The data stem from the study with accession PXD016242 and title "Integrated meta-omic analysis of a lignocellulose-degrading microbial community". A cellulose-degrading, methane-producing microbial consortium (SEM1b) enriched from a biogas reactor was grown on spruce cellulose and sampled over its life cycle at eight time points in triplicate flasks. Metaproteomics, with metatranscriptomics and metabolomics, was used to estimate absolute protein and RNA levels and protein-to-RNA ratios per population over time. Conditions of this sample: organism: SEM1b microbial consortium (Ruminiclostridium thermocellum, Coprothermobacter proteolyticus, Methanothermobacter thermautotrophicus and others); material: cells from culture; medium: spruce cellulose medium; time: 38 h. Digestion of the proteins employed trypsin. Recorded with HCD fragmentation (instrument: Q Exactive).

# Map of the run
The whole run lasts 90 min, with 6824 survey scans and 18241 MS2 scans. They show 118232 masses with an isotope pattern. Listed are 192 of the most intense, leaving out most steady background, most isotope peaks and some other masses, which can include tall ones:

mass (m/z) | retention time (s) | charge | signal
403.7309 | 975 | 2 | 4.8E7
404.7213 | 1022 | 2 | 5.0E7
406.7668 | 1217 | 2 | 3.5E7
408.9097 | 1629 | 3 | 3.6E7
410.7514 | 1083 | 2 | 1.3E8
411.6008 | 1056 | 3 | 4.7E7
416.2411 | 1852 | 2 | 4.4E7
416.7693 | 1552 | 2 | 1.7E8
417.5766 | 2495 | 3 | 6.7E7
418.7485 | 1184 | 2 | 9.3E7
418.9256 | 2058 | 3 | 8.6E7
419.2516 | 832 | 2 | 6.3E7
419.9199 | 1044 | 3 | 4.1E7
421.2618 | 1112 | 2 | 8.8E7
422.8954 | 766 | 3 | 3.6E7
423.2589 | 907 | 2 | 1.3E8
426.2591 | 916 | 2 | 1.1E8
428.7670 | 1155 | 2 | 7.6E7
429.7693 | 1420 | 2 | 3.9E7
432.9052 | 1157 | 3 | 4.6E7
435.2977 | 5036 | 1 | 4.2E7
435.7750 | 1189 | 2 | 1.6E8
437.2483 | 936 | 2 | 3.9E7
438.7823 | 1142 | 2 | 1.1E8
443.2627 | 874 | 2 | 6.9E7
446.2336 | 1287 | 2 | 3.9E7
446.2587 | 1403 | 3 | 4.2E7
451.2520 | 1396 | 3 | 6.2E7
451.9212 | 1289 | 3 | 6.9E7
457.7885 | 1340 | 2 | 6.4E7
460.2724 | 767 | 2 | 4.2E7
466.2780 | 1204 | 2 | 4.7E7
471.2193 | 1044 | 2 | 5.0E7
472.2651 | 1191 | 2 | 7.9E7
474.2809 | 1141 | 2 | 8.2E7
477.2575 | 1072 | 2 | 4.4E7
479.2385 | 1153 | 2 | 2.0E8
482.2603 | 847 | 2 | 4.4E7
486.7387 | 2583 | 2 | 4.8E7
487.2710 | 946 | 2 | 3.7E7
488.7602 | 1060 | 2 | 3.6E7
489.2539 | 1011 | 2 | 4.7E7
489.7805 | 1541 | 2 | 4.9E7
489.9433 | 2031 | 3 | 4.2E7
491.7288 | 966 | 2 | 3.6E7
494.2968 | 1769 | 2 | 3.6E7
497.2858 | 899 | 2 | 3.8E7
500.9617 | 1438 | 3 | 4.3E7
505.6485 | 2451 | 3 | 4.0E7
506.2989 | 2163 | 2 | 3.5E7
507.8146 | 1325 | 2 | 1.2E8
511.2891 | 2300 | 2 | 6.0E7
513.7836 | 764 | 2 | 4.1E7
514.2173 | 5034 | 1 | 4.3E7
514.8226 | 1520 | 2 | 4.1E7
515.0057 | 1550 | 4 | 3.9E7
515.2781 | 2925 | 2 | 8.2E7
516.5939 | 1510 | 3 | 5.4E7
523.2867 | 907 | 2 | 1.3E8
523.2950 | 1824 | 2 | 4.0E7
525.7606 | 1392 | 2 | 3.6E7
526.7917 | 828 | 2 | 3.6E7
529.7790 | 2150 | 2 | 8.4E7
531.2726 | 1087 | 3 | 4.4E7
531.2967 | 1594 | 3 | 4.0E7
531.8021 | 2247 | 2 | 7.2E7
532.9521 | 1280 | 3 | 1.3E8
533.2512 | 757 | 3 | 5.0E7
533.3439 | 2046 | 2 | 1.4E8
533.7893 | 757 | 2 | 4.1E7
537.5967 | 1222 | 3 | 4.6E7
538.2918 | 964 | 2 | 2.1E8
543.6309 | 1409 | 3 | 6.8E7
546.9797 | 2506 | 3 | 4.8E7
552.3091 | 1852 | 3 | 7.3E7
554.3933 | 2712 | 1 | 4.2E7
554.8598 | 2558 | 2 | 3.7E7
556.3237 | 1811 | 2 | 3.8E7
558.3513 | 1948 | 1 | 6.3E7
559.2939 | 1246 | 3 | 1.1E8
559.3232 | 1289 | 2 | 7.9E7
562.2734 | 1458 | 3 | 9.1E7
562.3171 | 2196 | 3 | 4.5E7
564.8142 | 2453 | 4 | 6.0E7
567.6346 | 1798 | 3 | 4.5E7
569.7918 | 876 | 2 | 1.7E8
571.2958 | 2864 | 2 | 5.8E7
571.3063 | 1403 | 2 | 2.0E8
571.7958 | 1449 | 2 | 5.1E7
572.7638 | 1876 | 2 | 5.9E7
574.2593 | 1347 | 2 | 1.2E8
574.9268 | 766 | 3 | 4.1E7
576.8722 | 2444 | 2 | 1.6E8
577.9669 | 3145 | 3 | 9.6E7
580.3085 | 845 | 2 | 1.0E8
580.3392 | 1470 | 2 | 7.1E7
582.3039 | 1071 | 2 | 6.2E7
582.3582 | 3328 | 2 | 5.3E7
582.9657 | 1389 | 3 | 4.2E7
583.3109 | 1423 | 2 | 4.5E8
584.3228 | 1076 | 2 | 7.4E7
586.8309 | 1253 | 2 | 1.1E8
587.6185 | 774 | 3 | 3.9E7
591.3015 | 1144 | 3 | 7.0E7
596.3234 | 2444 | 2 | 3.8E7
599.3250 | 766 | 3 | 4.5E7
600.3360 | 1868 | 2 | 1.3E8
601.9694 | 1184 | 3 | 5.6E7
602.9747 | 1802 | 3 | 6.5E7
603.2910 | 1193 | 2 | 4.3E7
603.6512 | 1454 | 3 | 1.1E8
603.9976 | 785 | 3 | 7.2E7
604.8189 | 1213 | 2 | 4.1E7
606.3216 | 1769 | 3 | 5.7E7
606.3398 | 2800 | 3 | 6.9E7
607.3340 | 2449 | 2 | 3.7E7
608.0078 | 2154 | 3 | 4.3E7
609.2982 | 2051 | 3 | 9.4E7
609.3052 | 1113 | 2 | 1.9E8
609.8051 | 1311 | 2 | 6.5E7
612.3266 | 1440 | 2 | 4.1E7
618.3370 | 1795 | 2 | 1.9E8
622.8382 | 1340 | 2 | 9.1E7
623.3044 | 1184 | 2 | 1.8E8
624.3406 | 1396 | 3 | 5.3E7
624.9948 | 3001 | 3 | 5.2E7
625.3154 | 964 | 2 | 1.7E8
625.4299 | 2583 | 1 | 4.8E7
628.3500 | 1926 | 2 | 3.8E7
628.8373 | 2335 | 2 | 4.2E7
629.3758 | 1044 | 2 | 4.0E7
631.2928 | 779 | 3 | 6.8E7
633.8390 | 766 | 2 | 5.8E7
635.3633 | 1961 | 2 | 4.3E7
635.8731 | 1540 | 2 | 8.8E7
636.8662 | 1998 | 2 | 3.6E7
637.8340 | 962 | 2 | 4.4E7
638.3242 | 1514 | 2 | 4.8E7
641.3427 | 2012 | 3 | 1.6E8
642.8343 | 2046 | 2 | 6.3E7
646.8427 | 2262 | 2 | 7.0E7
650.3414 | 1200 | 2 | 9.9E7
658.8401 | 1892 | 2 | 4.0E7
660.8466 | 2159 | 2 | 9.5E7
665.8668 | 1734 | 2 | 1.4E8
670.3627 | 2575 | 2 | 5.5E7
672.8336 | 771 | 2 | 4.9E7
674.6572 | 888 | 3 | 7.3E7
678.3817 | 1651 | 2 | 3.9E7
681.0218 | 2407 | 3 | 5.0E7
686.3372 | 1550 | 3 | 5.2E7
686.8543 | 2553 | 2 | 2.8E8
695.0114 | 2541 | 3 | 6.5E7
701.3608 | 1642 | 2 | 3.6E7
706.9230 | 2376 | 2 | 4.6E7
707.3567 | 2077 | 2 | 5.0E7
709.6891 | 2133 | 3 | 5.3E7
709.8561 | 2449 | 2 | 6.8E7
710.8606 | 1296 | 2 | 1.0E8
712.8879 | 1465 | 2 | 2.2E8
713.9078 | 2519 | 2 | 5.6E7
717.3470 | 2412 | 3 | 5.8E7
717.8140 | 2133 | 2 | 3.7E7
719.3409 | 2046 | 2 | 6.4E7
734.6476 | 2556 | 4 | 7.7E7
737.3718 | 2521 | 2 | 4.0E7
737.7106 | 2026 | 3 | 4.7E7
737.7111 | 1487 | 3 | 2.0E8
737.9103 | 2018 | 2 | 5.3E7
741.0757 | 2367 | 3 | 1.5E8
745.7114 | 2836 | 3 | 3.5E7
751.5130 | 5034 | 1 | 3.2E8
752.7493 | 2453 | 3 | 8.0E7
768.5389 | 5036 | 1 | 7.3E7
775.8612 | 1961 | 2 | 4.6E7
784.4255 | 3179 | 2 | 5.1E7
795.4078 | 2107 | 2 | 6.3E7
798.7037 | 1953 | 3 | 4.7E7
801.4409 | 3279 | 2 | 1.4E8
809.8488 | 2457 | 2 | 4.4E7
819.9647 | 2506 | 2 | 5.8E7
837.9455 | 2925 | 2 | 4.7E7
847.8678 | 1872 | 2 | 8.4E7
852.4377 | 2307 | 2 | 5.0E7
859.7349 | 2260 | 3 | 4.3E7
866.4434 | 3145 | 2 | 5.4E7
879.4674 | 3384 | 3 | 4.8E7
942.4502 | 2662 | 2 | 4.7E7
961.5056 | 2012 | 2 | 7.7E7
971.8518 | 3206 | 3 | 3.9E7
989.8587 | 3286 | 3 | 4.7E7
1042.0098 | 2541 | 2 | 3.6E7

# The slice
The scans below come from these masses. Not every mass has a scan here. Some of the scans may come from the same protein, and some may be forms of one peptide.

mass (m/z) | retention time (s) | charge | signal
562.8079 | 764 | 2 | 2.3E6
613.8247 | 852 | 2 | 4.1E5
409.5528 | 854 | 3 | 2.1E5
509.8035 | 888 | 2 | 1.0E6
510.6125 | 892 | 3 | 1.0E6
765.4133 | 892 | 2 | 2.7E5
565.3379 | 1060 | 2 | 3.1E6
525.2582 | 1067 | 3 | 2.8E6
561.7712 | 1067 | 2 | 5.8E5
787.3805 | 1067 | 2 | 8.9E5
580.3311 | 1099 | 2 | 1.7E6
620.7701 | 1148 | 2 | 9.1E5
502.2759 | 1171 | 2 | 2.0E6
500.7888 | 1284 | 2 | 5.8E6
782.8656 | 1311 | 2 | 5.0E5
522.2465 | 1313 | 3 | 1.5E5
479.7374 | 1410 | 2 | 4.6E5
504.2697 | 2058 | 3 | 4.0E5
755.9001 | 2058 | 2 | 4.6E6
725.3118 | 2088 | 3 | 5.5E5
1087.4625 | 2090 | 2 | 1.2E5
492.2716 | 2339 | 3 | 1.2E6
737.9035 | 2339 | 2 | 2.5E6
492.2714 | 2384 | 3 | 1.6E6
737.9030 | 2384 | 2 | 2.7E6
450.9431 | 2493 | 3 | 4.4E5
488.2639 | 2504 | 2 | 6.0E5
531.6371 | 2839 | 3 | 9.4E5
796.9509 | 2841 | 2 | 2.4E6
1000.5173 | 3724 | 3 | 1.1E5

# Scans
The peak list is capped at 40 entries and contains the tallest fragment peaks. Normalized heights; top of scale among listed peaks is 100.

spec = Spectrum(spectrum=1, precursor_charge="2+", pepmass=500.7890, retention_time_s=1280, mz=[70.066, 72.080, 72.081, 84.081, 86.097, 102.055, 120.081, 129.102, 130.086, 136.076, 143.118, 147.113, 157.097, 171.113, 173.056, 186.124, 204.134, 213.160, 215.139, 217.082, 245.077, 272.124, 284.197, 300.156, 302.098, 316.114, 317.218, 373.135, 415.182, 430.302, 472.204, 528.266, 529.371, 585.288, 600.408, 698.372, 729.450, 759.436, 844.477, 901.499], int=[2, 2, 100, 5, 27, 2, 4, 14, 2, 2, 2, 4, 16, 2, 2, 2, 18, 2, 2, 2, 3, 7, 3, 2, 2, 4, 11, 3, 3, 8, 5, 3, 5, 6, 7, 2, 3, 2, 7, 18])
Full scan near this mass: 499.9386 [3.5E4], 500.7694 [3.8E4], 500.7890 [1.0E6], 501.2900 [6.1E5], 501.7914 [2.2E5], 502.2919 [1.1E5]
Ion assignments: Imm-V at 72.081, Imm-K-NH3 at 84.081, Imm-L/I at 86.097, Imm-E at 102.055, a2 at 129.102, y1-NH3 at 130.086, int(AV-CO) at 143.118, y1 at 147.113, b2 at 157.097, int(AV) at 171.113, int(GD) at 173.056, y2-H2O at 186.124, y2 at 204.134, int(VL) at 213.160, int(DE-CO) at 217.082, int(DE) at 245.077, b3 at 272.124, int(AVL) at 284.197, int(EAV) at 300.156, int(GDE) at 302.098, int(DEA) at 316.114, y3 at 317.218, int(GDEA) at 373.135, int(DEAV) at 415.182, y4 at 430.302, b5 at 472.204, y5 at 529.371, y6 at 600.408, y7 at 729.450, y8 at 844.477, y9 at 901.499
Sequence: VGDEAVLIGK
Est. probability: 99%
Other candidates: none

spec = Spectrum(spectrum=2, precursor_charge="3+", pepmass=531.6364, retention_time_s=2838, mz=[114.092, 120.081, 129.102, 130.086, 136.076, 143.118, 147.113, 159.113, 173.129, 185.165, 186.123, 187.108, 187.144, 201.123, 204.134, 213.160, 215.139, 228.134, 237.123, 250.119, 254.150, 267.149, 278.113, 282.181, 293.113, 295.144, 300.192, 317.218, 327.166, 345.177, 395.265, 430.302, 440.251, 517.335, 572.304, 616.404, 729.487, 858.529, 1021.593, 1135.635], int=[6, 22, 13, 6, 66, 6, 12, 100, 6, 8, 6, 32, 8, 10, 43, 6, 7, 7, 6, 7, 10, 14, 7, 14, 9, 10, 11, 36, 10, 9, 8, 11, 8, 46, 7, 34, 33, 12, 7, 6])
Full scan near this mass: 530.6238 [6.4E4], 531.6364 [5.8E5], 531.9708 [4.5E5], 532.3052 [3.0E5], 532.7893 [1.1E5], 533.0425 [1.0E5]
Ion assignments: y1-H2O at 129.102, y1-NH3 at 130.086, Imm-Y at 136.076, y1 at 147.113, y3^2 at 159.113, int(SI-CO) at 173.129, int(LV-CO) at 185.165, y2-H2O at 186.123, b2 at 187.108, int(TI-CO) at 187.144, int(SI) at 201.123, y2 at 204.134, int(LV) at 213.160, int(TI) at 215.139, int(IN) at 228.134, int(NY-CO) at 250.119, int(NY) at 278.113, int(YE) at 293.113, y3-NH3 at 300.192, y3 at 317.218, b4-H2O at 327.166, b4 at 345.177, y4 at 430.302, b5-H2O at 440.251, y5 at 517.335, b6 at 572.304, y6 at 616.404, y7 at 729.487, y8 at 858.529, y9 at 1021.593, y10 at 1135.635
Sequence: SVGTINYELVSIIGK
Est. probability: 99%
Other candidates: none

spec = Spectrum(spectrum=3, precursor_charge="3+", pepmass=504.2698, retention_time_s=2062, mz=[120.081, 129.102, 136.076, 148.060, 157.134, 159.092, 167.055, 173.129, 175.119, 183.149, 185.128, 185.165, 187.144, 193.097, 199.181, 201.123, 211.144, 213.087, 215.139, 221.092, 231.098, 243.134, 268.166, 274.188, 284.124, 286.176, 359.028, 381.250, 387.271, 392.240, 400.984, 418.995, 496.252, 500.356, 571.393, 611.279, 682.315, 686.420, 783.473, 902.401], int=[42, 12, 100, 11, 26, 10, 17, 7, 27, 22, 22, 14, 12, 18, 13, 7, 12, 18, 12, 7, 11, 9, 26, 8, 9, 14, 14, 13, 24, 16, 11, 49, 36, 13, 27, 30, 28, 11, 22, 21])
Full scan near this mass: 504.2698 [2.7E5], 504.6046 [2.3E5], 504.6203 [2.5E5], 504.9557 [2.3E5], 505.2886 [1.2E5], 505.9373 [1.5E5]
Ion assignments: Imm-Y at 136.076, a2 at 157.134, y1 at 175.119, int(IP-CO) at 183.149, b2 at 185.128, int(TI-CO) at 187.144, int(GY-CO) at 193.097, int(IP) at 211.144, int(TI) at 215.139, int(GY) at 221.092, b3-H2O at 268.166, b3 at 286.176, b4-H2O at 381.250, y4 at 496.252, y5 at 611.279, y6 at 682.315, y8 at 902.401
Sequence: IATIPIGYADGYTR
Est. probability: 99%
Other candidates: none

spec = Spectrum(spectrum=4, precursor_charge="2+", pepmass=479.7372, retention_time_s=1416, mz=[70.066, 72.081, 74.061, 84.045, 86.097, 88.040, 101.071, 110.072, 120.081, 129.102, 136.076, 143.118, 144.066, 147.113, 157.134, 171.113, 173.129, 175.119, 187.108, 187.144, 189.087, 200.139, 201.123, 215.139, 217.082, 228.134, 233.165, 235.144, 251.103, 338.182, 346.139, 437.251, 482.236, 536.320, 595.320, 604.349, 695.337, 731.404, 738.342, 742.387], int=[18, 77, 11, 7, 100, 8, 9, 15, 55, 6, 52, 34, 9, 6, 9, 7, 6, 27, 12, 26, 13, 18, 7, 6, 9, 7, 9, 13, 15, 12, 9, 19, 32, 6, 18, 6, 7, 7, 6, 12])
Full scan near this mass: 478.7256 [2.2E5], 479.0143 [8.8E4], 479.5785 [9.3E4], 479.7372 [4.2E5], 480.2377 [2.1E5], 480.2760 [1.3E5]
Ion assignments: Imm-T at 74.061, Imm-L/I at 86.097, a1 at 88.040, Imm-F at 120.081, Imm-Y at 136.076, int(IS-CO) at 173.129, y1 at 175.119, a2 at 189.087, int(IS) at 201.123, b2 at 217.082, int(SY) at 251.103, b3-H2O at 346.139, y4 at 482.236, y5 at 595.320, y6 at 742.387
Sequence: DTFISYGR
Est. probability: 75%
Other candidates: another sequence or form 25%

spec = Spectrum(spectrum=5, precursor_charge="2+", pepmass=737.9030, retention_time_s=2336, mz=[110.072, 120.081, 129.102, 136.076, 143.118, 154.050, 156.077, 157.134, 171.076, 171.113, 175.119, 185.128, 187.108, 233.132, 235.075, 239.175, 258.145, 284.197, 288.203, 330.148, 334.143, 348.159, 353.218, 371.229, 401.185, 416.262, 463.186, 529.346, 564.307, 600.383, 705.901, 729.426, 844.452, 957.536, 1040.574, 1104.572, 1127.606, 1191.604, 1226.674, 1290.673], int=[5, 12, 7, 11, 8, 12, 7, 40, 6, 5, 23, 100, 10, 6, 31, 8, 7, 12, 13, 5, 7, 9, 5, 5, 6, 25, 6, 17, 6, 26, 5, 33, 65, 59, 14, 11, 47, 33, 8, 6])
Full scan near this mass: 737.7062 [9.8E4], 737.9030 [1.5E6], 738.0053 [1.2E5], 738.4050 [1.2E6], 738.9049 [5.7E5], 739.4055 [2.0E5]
Ion assignments: int(AV-CO) at 143.118, a2 at 157.134, int(AV) at 171.113, y1 at 175.119, b2 at 185.128, int(VS) at 187.108, int(SM[Oxidation]) at 235.075, int(AVS) at 258.145, b3 at 284.197, y2 at 288.203, int(SM[Oxidation]L-H2O) at 330.148, int(VSM[Oxidation]) at 334.143, int(SM[Oxidation]L) at 348.159, b4-H2O at 353.218, b4 at 371.229, y3 at 416.262, int(SM[Oxidation]LD) at 463.186, y4 at 529.346, y5 at 600.383, p-CH4SO^2 at 705.901, y6 at 729.426, y7 at 844.452, y8 at 957.536, y9-CH4SO at 1040.574, y9 at 1104.572, y10-CH4SO at 1127.606, y10 at 1191.604, y11-CH4SO at 1226.674, y11 at 1290.673
Sequence: LAVSM[Oxidation]LDEAIQLR
Est. probability: 99%
Other candidates: none

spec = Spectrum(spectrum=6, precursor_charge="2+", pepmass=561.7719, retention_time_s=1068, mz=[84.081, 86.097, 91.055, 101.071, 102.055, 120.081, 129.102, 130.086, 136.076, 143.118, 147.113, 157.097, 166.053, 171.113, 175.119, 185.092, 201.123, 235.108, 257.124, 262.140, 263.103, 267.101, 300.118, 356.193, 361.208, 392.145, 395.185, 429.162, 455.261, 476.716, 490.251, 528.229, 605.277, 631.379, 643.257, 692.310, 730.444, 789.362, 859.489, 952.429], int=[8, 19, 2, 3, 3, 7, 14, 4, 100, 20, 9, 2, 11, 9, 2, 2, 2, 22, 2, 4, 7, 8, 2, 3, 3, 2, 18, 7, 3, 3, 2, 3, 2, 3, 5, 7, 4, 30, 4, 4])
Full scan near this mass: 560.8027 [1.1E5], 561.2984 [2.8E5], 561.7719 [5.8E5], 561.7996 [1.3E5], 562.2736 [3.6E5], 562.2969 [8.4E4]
Ion assignments: Imm-K-NH3 at 84.081, Imm-L/I at 86.097, Imm-E at 102.055, y1-H2O at 129.102, y1-NH3 at 130.086, Imm-Y at 136.076, a2 at 143.118, y1 at 147.113, int(PS-CO) at 157.097, b2 at 171.113, int(PS) at 185.092, y2 at 262.140, int(PSD) at 300.118, y3 at 361.208, y7^2 at 395.185, int(PSDE) at 429.162, y8^2 at 476.716, y4 at 490.251, int(PSDEV) at 528.229, y5 at 605.277, int(PSDEVD) at 643.257, y6 at 692.310, y7 at 789.362, y8 at 952.429
Sequence: GLYPSDEVDK
Est. probability: 99%
Other candidates: none

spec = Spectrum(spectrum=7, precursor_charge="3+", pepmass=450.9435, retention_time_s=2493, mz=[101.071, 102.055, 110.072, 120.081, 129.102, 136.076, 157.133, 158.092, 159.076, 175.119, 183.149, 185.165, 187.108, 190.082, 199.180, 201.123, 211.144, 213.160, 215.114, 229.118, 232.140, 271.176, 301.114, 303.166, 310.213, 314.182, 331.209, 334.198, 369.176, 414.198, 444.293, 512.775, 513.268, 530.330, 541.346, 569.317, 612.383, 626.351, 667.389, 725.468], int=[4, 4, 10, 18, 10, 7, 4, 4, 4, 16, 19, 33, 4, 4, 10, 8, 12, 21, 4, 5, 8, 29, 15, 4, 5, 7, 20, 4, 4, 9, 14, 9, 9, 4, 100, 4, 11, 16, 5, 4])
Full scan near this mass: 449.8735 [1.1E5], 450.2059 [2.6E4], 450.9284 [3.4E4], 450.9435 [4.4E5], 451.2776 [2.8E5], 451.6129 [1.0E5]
Ion assignments: Imm-Q at 101.071, y1-NH3 at 158.092, y1 at 175.119, int(PI-CO) at 183.149, a2 at 185.165, int(LN[Deamidated]-CO) at 201.123, int(PI) at 211.144, b2 at 213.160, y2-NH3 at 215.114, int(LN[Deamidated]) at 229.118, y2 at 232.140, y5^2 at 271.176, int(N[Deamidated]GQ) at 301.114, int(PIV) at 310.213, y3-NH3 at 314.182, y3 at 331.209, int(LN[Deamidated]GQ) at 414.198, y4 at 444.293, y5 at 541.346, y6 at 612.383, b6 at 626.351, y7 at 725.468
Sequence: VLLN[Deamidated]GQLAPIVGR
Est. probability: 80%
Other candidates: VLLNGQ[Deamidated]LAPIVGR 15%
The fragments leave the site open.

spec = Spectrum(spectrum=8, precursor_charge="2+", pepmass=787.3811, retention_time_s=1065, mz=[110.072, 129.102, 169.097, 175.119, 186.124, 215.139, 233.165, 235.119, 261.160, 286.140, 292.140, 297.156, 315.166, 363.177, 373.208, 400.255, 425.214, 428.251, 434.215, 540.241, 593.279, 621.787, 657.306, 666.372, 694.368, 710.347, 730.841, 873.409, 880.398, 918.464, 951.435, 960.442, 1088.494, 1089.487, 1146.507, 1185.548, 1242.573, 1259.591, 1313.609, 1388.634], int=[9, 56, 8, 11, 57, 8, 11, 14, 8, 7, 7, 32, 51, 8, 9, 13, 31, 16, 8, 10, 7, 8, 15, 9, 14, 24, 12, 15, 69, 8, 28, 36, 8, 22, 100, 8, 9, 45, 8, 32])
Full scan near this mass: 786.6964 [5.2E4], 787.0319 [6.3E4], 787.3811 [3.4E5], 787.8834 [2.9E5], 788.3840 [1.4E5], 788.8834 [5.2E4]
Ion assignments: Imm-H at 110.072, y1 at 175.119, a2 at 233.165, b2 at 261.160, int(GPH) at 292.140, int(AGPH) at 363.177, y10^2 at 593.279, y11^2 at 621.787, y12^2 at 657.306, a7 at 666.372, b7 at 694.368, y13^2 at 730.841, y7 at 880.398, y8 at 951.435, y9 at 1088.494, y10 at 1185.548, y11 at 1242.573, y12 at 1313.609
Sequence: IFAGPHAPYTC[Carbamidomethyl]SPR
Est. probability: 90%
Other candidates: none

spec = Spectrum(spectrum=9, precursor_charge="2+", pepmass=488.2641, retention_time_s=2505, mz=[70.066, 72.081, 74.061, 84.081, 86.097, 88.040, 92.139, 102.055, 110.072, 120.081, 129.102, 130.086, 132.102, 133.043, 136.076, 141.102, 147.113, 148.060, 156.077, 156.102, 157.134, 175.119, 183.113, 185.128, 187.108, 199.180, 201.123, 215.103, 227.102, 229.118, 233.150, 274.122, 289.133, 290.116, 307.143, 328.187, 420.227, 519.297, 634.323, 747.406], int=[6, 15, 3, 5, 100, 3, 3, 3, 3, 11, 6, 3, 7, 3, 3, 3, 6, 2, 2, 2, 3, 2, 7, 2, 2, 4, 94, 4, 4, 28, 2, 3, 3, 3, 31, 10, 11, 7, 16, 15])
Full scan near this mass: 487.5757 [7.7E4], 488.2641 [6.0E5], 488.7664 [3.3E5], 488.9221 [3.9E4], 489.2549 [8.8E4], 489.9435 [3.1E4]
Ion assignments: Imm-V at 72.081, Imm-K-NH3 at 84.081, Imm-L/I at 86.097, a1 at 88.040, y1-H2O at 129.102, y1-NH3 at 130.086, Imm-C(cam) at 133.043, y1 at 147.113, int(DV-CO) at 187.108, a2 at 201.123, int(DV) at 215.103, b2 at 229.118, int(IC[Carbamidomethyl]) at 274.122, y2-H2O at 289.133, y2-NH3 at 290.116, y2 at 307.143, int(LDV) at 328.187, y3 at 420.227, y4 at 519.297, y5 at 634.323, y6 at 747.406
Sequence: DLLDVIC[Carbamidomethyl]K
Est. probability: 99%
Other candidates: none

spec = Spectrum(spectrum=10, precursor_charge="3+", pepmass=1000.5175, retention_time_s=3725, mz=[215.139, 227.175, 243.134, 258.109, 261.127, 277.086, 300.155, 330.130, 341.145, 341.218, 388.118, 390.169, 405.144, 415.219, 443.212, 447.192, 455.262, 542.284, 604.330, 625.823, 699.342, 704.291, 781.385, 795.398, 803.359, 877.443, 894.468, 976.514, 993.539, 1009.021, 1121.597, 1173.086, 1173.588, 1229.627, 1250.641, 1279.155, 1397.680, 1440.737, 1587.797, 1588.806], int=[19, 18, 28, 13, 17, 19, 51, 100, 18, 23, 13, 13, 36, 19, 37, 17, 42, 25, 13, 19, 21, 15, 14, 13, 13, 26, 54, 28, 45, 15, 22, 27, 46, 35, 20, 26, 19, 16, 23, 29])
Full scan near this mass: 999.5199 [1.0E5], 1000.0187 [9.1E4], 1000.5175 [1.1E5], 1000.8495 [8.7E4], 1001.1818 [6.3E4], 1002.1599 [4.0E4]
Ion assignments: int(DLA) at 300.155, b3 at 330.130, a4 at 415.219, b4 at 443.212, b5 at 542.284, y6 at 604.330, y17^2 at 894.468, y19^2 at 1009.021, y22^2 at 1173.086, y22^2+i at 1173.588, y23^2 at 1229.627, y24^2 at 1279.155, y14 at 1440.737, y15 at 1587.797, y15+i at 1588.806
Sequence: AEEIVLNDVTQTVFSHDLAEALSEAAVK
Est. probability: 90%
Other candidates: none

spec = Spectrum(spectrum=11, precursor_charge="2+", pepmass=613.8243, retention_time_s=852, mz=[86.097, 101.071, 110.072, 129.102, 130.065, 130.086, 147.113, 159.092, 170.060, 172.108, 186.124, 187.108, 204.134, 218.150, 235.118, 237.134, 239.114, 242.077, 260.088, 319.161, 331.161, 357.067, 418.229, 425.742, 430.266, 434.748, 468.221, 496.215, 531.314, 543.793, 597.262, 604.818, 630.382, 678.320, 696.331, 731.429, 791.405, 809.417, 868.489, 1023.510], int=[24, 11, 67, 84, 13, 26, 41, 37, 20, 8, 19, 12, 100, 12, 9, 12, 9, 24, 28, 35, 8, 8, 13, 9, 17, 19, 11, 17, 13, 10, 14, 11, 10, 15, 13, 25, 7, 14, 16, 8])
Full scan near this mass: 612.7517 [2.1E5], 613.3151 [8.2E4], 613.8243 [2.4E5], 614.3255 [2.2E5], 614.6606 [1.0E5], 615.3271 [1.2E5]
Ion assignments: Imm-L/I at 86.097, Imm-H at 110.072, y1-H2O at 129.102, y1-NH3 at 130.086, y1 at 147.113, y2-H2O at 186.124, y2-NH3 at 187.108, y2 at 204.134, int(VH) at 237.134, int(HT) at 239.114, b3-H2O at 242.077, b3 at 260.088, y3 at 319.161, y4 at 418.229, y8-H2O^2 at 425.742, y8^2 at 434.748, a5 at 468.221, b5 at 496.215, y5 at 531.314, b6 at 597.262, p-H2O^2 at 604.818, y6 at 630.382, b7-H2O at 678.320, b7 at 696.331, y7 at 731.429, b8-H2O at 791.405, b8 at 809.417, y8 at 868.489, b10 at 1023.510
Sequence: GSDVHTVIVDGK
Est. probability: 99%
Other candidates: none

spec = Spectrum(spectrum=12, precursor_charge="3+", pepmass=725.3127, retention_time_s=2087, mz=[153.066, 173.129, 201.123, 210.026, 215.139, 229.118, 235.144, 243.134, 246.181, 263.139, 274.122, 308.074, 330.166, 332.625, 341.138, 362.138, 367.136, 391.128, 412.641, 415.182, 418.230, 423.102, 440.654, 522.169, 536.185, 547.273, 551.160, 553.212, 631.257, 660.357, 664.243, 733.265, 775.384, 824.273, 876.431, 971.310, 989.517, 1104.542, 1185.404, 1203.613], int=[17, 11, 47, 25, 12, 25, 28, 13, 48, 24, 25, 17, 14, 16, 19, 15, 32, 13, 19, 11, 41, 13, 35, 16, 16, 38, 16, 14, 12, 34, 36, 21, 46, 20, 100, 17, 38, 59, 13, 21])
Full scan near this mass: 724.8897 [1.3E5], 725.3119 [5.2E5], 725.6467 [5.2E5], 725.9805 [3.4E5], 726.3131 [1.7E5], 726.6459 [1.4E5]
Ion assignments: int(DI-CO) at 201.123, int(IT) at 215.139, int(DI) at 229.118, int(IE) at 243.134, y2 at 246.181, b2 at 274.122, int(C[Carbamidomethyl]M[Oxidation]) at 308.074, int(DIT) at 330.166, int(M[Oxidation]VD) at 362.138, int(M[Oxidation]DQ) at 391.128, int(DIEG) at 415.182, y4 at 418.230, int(C[Carbamidomethyl]M[Oxidation]D) at 423.102, int(C[Carbamidomethyl]M[Oxidation]VD) at 522.169, b4 at 536.185, y5 at 547.273, int(C[Carbamidomethyl]M[Oxidation]DQ) at 551.160, y6 at 660.357, b5 at 664.243, y7 at 775.384, b6 at 824.273, y8 at 876.431, b7 at 971.310, y9 at 989.517, y10 at 1104.542, b9 at 1185.404, y11 at 1203.613
Sequence: IC[Carbamidomethyl]M[Oxidation]DQC[Carbamidomethyl]M[Oxidation]VDITDIEGDVK
Est. probability: 99%
Other candidates: none

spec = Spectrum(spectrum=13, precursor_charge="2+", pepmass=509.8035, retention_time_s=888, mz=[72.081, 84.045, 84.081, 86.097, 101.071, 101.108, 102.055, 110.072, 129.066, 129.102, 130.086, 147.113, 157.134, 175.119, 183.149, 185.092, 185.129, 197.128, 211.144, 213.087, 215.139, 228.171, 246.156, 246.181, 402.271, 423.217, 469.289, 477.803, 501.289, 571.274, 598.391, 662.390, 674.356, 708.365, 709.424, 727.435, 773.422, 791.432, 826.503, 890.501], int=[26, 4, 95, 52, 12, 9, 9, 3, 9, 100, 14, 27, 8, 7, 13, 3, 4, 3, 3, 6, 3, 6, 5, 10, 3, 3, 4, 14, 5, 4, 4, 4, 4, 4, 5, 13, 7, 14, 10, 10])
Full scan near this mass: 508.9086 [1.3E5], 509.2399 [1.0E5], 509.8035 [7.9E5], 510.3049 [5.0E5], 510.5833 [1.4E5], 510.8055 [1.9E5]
Ion assignments: Imm-V at 72.081, Imm-E-H2O at 84.045, Imm-K-NH3 at 84.081, Imm-L/I at 86.097, a1 at 101.108, Imm-E at 102.055, y1-H2O at 129.102, y1-NH3 at 130.086, y1 at 147.113, b2-NH3 at 211.144, b2 at 228.171, y2 at 246.181, y4 at 402.271, p-CH4SO^2 at 477.803, p-NH3^2 at 501.289, y6-CH4SO at 598.391, y6 at 662.390, b6 at 674.356, b7-CH4SO at 709.424, y7-CH4SO at 727.435, b7 at 773.422, y7 at 791.432, y8-CH4SO at 826.503, y8 at 890.501
Sequence: KVEIM[Oxidation]GVVK
Est. probability: 99%
Other candidates: none

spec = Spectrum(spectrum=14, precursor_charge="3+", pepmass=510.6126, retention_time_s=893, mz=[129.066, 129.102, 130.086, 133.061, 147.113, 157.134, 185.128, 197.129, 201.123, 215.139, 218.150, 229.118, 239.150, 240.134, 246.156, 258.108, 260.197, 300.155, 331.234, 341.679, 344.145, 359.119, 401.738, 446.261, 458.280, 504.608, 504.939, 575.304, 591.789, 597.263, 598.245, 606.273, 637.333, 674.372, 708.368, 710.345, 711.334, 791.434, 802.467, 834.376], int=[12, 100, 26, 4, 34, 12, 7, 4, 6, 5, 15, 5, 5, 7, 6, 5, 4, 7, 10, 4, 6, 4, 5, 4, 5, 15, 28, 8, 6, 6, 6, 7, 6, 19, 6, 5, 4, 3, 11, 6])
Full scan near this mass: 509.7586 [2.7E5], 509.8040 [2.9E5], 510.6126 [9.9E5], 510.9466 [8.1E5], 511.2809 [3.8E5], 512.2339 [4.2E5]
Ion assignments: y1-H2O at 129.102, y1-NH3 at 130.086, y1 at 147.113, int(LA-CO) at 157.134, int(LA) at 185.128, y2-NH3 at 201.123, y2 at 218.150, int(VE) at 229.118, b2-H2O at 239.150, b2-NH3 at 240.134, int(DLA) at 300.155, y3 at 331.234, int(VED) at 344.145, int(DNE) at 359.119, y7^2 at 401.738, y4 at 446.261, y8^2 at 458.280, p-H2O^3 at 504.608, p-NH3^3 at 504.939, y5 at 575.304, b10-NH3^2 at 591.789, b5-H2O at 597.263, b5-NH3 at 598.245, y11^2 at 637.333, y6 at 674.372, b6-H2O at 710.345, b6-NH3 at 711.334, y7 at 802.467
Sequence: QKDNEIKVEDLAK
Est. probability: 99%
Other candidates: none

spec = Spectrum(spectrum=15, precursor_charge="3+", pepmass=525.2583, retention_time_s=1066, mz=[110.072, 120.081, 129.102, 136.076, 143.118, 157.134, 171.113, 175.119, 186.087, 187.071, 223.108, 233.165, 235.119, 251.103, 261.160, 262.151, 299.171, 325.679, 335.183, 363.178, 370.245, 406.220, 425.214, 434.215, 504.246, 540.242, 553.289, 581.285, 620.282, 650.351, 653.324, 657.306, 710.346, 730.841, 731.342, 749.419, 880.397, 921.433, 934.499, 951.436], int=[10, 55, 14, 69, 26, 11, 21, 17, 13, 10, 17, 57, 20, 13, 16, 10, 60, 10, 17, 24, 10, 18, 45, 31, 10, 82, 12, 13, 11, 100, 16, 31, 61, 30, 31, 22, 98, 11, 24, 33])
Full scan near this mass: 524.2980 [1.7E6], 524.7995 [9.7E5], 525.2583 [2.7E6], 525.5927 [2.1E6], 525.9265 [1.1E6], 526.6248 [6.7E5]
The same neutral mass as scan 8, in a different charge state and at about the same time. Recurring here: scan 8's b2, y1, y7, y8, y12^2 and y13^2.
Ion assignments: Imm-H at 110.072, Imm-F at 120.081, Imm-Y at 136.076, y1 at 175.119, a2 at 233.165, b2 at 261.160, int(AGPH) at 363.178, y5 at 620.282, y12^2 at 657.306, y13^2 at 730.841, y13^2+i at 731.342, y7 at 880.397, y8 at 951.436
Sequence: IFAGPHAPYTC[Carbamidomethyl]SPR
Est. probability: 90%
Other candidates: none

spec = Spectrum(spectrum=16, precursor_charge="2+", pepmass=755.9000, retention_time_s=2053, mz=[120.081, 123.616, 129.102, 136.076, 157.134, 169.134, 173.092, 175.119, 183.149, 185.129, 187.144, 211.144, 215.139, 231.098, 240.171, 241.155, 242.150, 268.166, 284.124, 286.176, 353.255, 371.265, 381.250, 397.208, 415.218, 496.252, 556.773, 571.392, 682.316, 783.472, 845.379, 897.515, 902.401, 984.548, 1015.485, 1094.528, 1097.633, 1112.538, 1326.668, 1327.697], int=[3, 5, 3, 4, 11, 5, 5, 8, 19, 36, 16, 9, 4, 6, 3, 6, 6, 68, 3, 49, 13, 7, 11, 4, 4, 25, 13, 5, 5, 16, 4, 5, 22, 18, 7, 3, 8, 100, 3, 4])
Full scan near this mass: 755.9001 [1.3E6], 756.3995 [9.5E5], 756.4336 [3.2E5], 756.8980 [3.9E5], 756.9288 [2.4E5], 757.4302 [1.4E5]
Same neutral mass as scan 3, in a different charge state and at about the same time. Shared peaks include scan 3's b2, b3, y1, y4, y6 and y8.
Ion assignments: Imm-Y at 136.076, a2 at 157.134, int(AT) at 173.092, y1 at 175.119, int(IP-CO) at 183.149, b2 at 185.129, int(TI-CO) at 187.144, int(IP) at 211.144, int(TI) at 215.139, b3-H2O at 268.166, b3 at 286.176, b4-H2O at 381.250, y4 at 496.252, y10^2 at 556.773, y6 at 682.316, y7 at 845.379, y8 at 902.401, y9 at 1015.485, y10-H2O at 1094.528, y10 at 1112.538, y12 at 1326.668
Sequence: IATIPIGYADGYTR
Est. probability: 99%
Other candidates: none

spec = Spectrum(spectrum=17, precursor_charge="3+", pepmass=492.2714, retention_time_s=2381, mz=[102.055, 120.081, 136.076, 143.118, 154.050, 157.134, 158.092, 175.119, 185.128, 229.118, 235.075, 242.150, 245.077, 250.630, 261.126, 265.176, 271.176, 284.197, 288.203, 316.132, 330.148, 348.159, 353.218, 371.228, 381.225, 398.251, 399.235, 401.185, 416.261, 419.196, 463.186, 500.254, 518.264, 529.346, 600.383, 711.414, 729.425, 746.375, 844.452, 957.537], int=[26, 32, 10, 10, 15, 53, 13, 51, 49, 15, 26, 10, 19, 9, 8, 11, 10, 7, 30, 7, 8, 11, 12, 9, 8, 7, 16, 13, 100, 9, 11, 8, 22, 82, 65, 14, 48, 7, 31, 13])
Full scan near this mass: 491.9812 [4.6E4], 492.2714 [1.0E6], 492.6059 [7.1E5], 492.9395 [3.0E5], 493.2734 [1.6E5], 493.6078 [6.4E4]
The same neutral mass as scan 5, at another charge. Recurring here: scan 5's y1, y2, y3, y4, y5, y6, y7 and y8.
Ion assignments: Imm-E at 102.055, a2 at 157.134, y1-NH3 at 158.092, y1 at 175.119, b2 at 185.128, int(LD) at 229.118, int(SM[Oxidation]) at 235.075, int(IQ) at 242.150, int(DE) at 245.077, int(M[Oxidation]L) at 261.126, y4^2 at 265.176, y2-NH3 at 271.176, b3 at 284.197, y2 at 288.203, int(SM[Oxidation]L-H2O) at 330.148, int(SM[Oxidation]L) at 348.159, b4-H2O at 353.218, b4 at 371.228, y3-H2O at 398.251, y3-NH3 at 399.235, y3 at 416.261, int(SM[Oxidation]LD) at 463.186, b5-H2O at 500.254, b5 at 518.264, y4 at 529.346, y5 at 600.383, y6-H2O at 711.414, y6 at 729.425, b7 at 746.375, y7 at 844.452, y8 at 957.537
Sequence: LAVSM[Oxidation]LDEAIQLR
Est. probability: 99%
Other candidates: none

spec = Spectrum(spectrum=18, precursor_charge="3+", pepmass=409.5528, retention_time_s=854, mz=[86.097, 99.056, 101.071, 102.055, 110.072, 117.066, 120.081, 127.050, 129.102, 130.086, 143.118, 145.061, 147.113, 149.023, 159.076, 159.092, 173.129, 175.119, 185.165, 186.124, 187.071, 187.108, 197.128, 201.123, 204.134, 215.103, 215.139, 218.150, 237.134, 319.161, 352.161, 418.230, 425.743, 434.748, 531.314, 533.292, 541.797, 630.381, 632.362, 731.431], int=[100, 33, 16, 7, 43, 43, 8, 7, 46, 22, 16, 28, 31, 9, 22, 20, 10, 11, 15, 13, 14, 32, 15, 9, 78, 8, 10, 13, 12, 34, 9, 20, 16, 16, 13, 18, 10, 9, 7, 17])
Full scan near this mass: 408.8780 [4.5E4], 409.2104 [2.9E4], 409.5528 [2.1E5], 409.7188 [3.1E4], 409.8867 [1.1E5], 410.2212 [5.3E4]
Same neutral mass as scan 11, at another charge and at about the same time. Recurring here: that scan's y1, y2, y3, y4, y5, y6, y7 and y8^2.
Ion assignments: Imm-L/I at 86.097, Imm-H at 110.072, a2 at 117.066, b2-H2O at 127.050, y1-H2O at 129.102, y1-NH3 at 130.086, b2 at 145.061, y1 at 147.113, int(TV-CO) at 173.129, y2-H2O at 186.124, y2-NH3 at 187.108, int(TV) at 201.123, y2 at 204.134, int(DV) at 215.103, int(VH) at 237.134, y3 at 319.161, int(DVH) at 352.161, y4 at 418.230, y8-H2O^2 at 425.743, y8^2 at 434.748, y5 at 531.314, y10^2 at 541.797, y6 at 630.381, y7 at 731.431
Sequence: GSDVHTVIVDGK
Est. probability: 99%
Other candidates: none

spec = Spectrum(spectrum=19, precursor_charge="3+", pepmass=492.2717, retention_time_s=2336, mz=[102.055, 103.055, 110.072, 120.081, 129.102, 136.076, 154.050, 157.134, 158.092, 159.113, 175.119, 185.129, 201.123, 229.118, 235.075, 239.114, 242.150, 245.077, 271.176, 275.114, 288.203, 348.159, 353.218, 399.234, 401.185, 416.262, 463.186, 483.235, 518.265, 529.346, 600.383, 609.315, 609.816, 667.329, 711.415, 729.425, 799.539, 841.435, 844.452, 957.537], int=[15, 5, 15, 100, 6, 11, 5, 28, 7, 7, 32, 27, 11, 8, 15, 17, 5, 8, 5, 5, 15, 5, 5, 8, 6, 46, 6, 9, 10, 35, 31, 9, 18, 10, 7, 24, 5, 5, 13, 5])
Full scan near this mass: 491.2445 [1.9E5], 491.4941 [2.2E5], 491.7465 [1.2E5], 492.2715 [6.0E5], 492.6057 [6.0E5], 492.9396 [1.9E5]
Same precursor as scan 17. Recurring here: scan 17's y1, y2, y3, y4, y5, y6, y7 and y8.
Ion assignments: Imm-E at 102.055, a2 at 157.134, y1-NH3 at 158.092, y1 at 175.119, b2 at 185.129, int(LD-CO) at 201.123, int(LD) at 229.118, int(SM[Oxidation]) at 235.075, int(IQ) at 242.150, int(DE) at 245.077, y2-NH3 at 271.176, y2 at 288.203, int(SM[Oxidation]L) at 348.159, b4-H2O at 353.218, y3-NH3 at 399.234, y3 at 416.262, int(SM[Oxidation]LD) at 463.186, b5 at 518.265, y4 at 529.346, y5 at 600.383, y6-H2O at 711.415, y6 at 729.425, y7 at 844.452, y8 at 957.537
Sequence: LAVSM[Oxidation]LDEAIQLR
Est. probability: 99%
Other candidates: none

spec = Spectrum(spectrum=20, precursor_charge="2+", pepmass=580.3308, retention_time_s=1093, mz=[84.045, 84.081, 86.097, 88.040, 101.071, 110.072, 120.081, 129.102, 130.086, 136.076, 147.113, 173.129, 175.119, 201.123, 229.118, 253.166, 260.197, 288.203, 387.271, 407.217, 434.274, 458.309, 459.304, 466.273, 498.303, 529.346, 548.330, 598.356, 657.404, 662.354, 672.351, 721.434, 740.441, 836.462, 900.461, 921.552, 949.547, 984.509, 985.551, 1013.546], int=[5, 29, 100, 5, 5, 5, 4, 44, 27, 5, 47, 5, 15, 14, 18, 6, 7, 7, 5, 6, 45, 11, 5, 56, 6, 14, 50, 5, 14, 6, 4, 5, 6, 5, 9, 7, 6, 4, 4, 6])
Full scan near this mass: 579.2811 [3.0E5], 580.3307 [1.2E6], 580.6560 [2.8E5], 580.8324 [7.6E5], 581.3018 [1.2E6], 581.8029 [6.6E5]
Ion assignments: Imm-K-NH3 at 84.081, Imm-L/I at 86.097, Imm-D at 88.040, y1-H2O at 129.102, y1-NH3 at 130.086, y1 at 147.113, a2 at 201.123, b2 at 229.118, y2 at 260.197, b7^2 at 407.217, y8-CH4SO^2 at 434.274, y8^2 at 466.273, b4 at 498.303, p-CH4SO^2 at 548.330, y6-CH4SO at 598.356, y6 at 662.354, b8-CH4SO at 836.462, b8 at 900.461, b9-CH4SO at 949.547, a9 at 985.551, b9 at 1013.546
Sequence: IDLRPAM[Oxidation]SLK
Est. probability: 99%
Other candidates: none

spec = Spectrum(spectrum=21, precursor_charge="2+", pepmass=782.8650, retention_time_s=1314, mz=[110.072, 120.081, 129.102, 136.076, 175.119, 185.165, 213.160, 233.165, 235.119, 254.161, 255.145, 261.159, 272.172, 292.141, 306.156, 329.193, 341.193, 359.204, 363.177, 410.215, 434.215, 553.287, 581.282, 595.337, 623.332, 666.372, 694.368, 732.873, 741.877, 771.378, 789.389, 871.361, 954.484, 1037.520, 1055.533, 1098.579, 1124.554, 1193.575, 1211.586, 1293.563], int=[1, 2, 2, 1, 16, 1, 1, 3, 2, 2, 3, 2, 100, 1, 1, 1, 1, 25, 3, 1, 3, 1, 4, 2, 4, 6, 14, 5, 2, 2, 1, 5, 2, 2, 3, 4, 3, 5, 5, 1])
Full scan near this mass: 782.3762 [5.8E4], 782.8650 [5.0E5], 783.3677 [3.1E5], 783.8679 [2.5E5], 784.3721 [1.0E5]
Relative to scan 8, the neutral mass is about 9.03 Da lighter. The peaks in common include that scan's b2, b7 and y1. Shifted by that mass: that scan's y7 to 871.361.
Ion assignments: Imm-H at 110.072, Imm-F at 120.081, Imm-Y at 136.076, y1 at 175.119, a2 at 233.165, int(PH) at 235.119, y2-H2O at 254.161, y2-NH3 at 255.145, b2 at 261.159, y2 at 272.172, int(GPH) at 292.141, int(PHA) at 306.156, y3-H2O at 341.193, y3 at 359.204, int(AGPH) at 363.177, a6 at 595.337, b6 at 623.332, a7 at 666.372, b7 at 694.368, y7 at 871.361, b9 at 954.484, b10-H2O at 1037.520, b10 at 1055.533, b12 at 1293.563
Sequence: IFAGPHAPYTC[Trioxidation]SPR
Est. probability: 90%
Other candidates: none

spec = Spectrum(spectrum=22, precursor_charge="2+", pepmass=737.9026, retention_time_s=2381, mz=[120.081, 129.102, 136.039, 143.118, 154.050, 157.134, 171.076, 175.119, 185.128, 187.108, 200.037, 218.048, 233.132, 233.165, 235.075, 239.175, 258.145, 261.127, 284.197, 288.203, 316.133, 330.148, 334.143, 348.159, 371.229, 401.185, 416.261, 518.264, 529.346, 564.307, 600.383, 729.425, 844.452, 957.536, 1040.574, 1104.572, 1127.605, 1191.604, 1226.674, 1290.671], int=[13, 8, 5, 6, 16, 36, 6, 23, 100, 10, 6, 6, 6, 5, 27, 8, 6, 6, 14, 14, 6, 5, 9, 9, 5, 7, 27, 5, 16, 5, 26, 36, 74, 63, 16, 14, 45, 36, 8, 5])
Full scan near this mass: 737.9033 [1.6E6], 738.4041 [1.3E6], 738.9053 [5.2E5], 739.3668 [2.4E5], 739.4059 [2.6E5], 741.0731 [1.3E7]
Same precursor as scan 5. The peaks in common include scan 5's y4, y5, y6, y7, y8, y9, y10 and y11.
Ion assignments: a2 at 157.134, y1 at 175.119, b2 at 185.128, int(VS) at 187.108, int(M[Oxidation]L-CO) at 233.132, int(SM[Oxidation]) at 235.075, int(AVS) at 258.145, int(M[Oxidation]L) at 261.127, b3 at 284.197, y2 at 288.203, int(VSM[Oxidation]-H2O) at 316.133, int(SM[Oxidation]L-H2O) at 330.148, int(VSM[Oxidation]) at 334.143, int(SM[Oxidation]L) at 348.159, b4 at 371.229, y3 at 416.261, b5 at 518.264, y4 at 529.346, y5 at 600.383, y6 at 729.425, y7 at 844.452, y8 at 957.536, y9-CH4SO at 1040.574, y9 at 1104.572, y10-CH4SO at 1127.605, y10 at 1191.604, y11-CH4SO at 1226.674, y11 at 1290.671
Sequence: LAVSM[Oxidation]LDEAIQLR
Est. probability: 99%
Other candidates: none

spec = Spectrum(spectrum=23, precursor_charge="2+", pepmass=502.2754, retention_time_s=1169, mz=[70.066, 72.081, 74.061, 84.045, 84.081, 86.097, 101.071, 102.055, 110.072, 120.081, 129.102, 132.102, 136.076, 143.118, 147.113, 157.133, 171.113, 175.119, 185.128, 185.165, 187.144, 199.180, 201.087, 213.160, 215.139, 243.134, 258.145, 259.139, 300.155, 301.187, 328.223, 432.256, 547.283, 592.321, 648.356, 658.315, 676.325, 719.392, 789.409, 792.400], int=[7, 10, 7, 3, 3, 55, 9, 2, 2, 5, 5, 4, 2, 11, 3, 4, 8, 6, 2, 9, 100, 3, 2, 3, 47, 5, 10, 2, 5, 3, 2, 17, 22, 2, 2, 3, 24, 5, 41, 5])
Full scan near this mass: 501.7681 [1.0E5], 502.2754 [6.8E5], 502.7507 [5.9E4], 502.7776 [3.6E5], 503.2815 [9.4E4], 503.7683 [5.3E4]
Ion assignments: Imm-V at 72.081, a1 at 74.061, Imm-E-H2O at 84.045, Imm-L/I at 86.097, Imm-E at 102.055, y1 at 175.119, a2 at 187.144, b2 at 215.139, int(LE) at 243.134, int(GVT) at 258.145, y2-NH3 at 259.139, b3 at 328.223, y4 at 432.256, y5 at 547.283, y6-H2O at 658.315, y6 at 676.325, y7 at 789.409
Sequence: TLLEN[Deamidated]GVTR
Est. probability: 99%
Other candidates: none

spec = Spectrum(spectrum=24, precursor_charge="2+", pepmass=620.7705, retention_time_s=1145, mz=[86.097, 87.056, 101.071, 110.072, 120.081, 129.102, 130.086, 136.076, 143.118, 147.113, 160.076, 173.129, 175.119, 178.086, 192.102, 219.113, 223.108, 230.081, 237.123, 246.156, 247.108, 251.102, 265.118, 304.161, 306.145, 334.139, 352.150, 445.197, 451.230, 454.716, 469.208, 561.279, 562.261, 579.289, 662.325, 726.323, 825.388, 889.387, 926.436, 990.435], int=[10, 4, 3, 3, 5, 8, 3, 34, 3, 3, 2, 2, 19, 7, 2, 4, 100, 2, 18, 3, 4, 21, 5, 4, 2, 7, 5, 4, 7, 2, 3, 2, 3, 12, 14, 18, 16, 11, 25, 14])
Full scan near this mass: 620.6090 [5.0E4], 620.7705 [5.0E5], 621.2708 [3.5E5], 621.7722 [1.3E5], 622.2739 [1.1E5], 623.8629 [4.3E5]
Ion assignments: Imm-Q at 101.071, Imm-F at 120.081, Imm-Y at 136.076, y1 at 175.119, a2 at 223.108, int(YT-CO) at 237.123, int(YT-H2O) at 247.108, b2 at 251.102, int(YT) at 265.118, y2 at 304.161, b3-H2O at 334.139, b3 at 352.150, y6^2 at 445.197, y3 at 451.230, y4-H2O at 561.279, y4-NH3 at 562.261, y4 at 579.289, y5-CH4SO at 662.325, y5 at 726.323, y6-CH4SO at 825.388, y6 at 889.387, y7-CH4SO at 926.436, y7 at 990.435
Sequence: SYTYM[Oxidation]QFER
Est. probability: 99%
Other candidates: none

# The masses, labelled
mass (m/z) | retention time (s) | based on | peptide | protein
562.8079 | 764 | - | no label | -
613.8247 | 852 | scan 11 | GSDVHTVIVDGK | mtaD
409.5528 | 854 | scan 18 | GSDVHTVIVDGK | mtaD
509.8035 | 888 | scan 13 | KVEIM[Oxidation]GVVK | Alanine racemase (A3DIW7)
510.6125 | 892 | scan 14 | QKDNEIKVEDLAK | Alanine racemase (A3DIW7)
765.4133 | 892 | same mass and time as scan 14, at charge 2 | QKDNEIKVEDLAK | Alanine racemase (A3DIW7)
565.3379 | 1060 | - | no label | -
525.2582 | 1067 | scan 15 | IFAGPHAPYTC[Carbamidomethyl]SPR | mtaD
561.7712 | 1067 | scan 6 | GLYPSDEVDK | Alanine racemase (A3DIW7)
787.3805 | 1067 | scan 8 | IFAGPHAPYTC[Carbamidomethyl]SPR | mtaD
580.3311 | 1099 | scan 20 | IDLRPAM[Oxidation]SLK | Alanine racemase (A3DIW7)
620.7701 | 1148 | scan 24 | SYTYM[Oxidation]QFER | Alanine racemase (A3DIW7)
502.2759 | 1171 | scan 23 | TLLEN[Deamidated]GVTR | Alanine racemase (A3DIW7)
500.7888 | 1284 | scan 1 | VGDEAVLIGK | Alanine racemase (A3DIW7)
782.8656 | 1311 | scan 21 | IFAGPHAPYTC[Trioxidation]SPR | mtaD
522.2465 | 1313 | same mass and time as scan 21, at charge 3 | IFAGPHAPYTC[Trioxidation]SPR | mtaD
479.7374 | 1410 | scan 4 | DTFISYGR (uncertain) | Alanine racemase (A3DIW7), if the peptide is right
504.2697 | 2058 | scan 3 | IATIPIGYADGYTR | Alanine racemase (A3DIW7)
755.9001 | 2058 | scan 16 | IATIPIGYADGYTR | Alanine racemase (A3DIW7)
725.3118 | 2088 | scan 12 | IC[Carbamidomethyl]M[Oxidation]DQC[Carbamidomethyl]M[Oxidation]VDITDIEGDVK | Alanine racemase (A3DIW7)
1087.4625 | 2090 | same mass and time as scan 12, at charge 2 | IC[Carbamidomethyl]M[Oxidation]DQC[Carbamidomethyl]M[Oxidation]VDITDIEGDVK | Alanine racemase (A3DIW7)
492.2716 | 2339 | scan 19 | LAVSM[Oxidation]LDEAIQLR | Alanine racemase (A3DIW7)
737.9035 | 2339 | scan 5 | LAVSM[Oxidation]LDEAIQLR | Alanine racemase (A3DIW7)
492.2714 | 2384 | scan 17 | LAVSM[Oxidation]LDEAIQLR | Alanine racemase (A3DIW7)
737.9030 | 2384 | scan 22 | LAVSM[Oxidation]LDEAIQLR | Alanine racemase (A3DIW7)
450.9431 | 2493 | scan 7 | VLLN[Deamidated]GQLAPIVGR (site uncertain) | Alanine racemase (A3DIW7)
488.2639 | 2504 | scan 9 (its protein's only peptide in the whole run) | DLLDVIC[Carbamidomethyl]K | AMP-dependent synthetase and ligase (A3DCV8) (rests on one peptide)
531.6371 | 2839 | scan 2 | SVGTINYELVSIIGK | Alanine racemase (A3DIW7)
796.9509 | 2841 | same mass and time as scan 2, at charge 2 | SVGTINYELVSIIGK | Alanine racemase (A3DIW7)
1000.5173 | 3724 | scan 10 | AEEIVLNDVTQTVFSHDLAEALSEAAVK | Alanine racemase (A3DIW7)

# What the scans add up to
- Scans 1, 2, 3, 5, 6, 7, 10, 12, 13, 14, 16, 17, 19, 20, 22, 23 and 24: 13 peptides of Alanine racemase (Cthe_2697, A3DIW7, Acetivibrio thermocellus). These scans cover residues 33-41, 55-76, 95-122, 179-187, 232-241, 244-253, 282-295 and 303-371 of its 391 residues. Scan 4 may belong here too.
- Scans 8, 11, 15, 18 and 21: 2 peptides of 5-methylthioadenosine/S-adenosylhomocysteine deaminase (mtaD, F4LQQ2, Tepidanaerobacter acetatoxydans). These scans cover residues 176-189 and 387-398 of its 428 residues.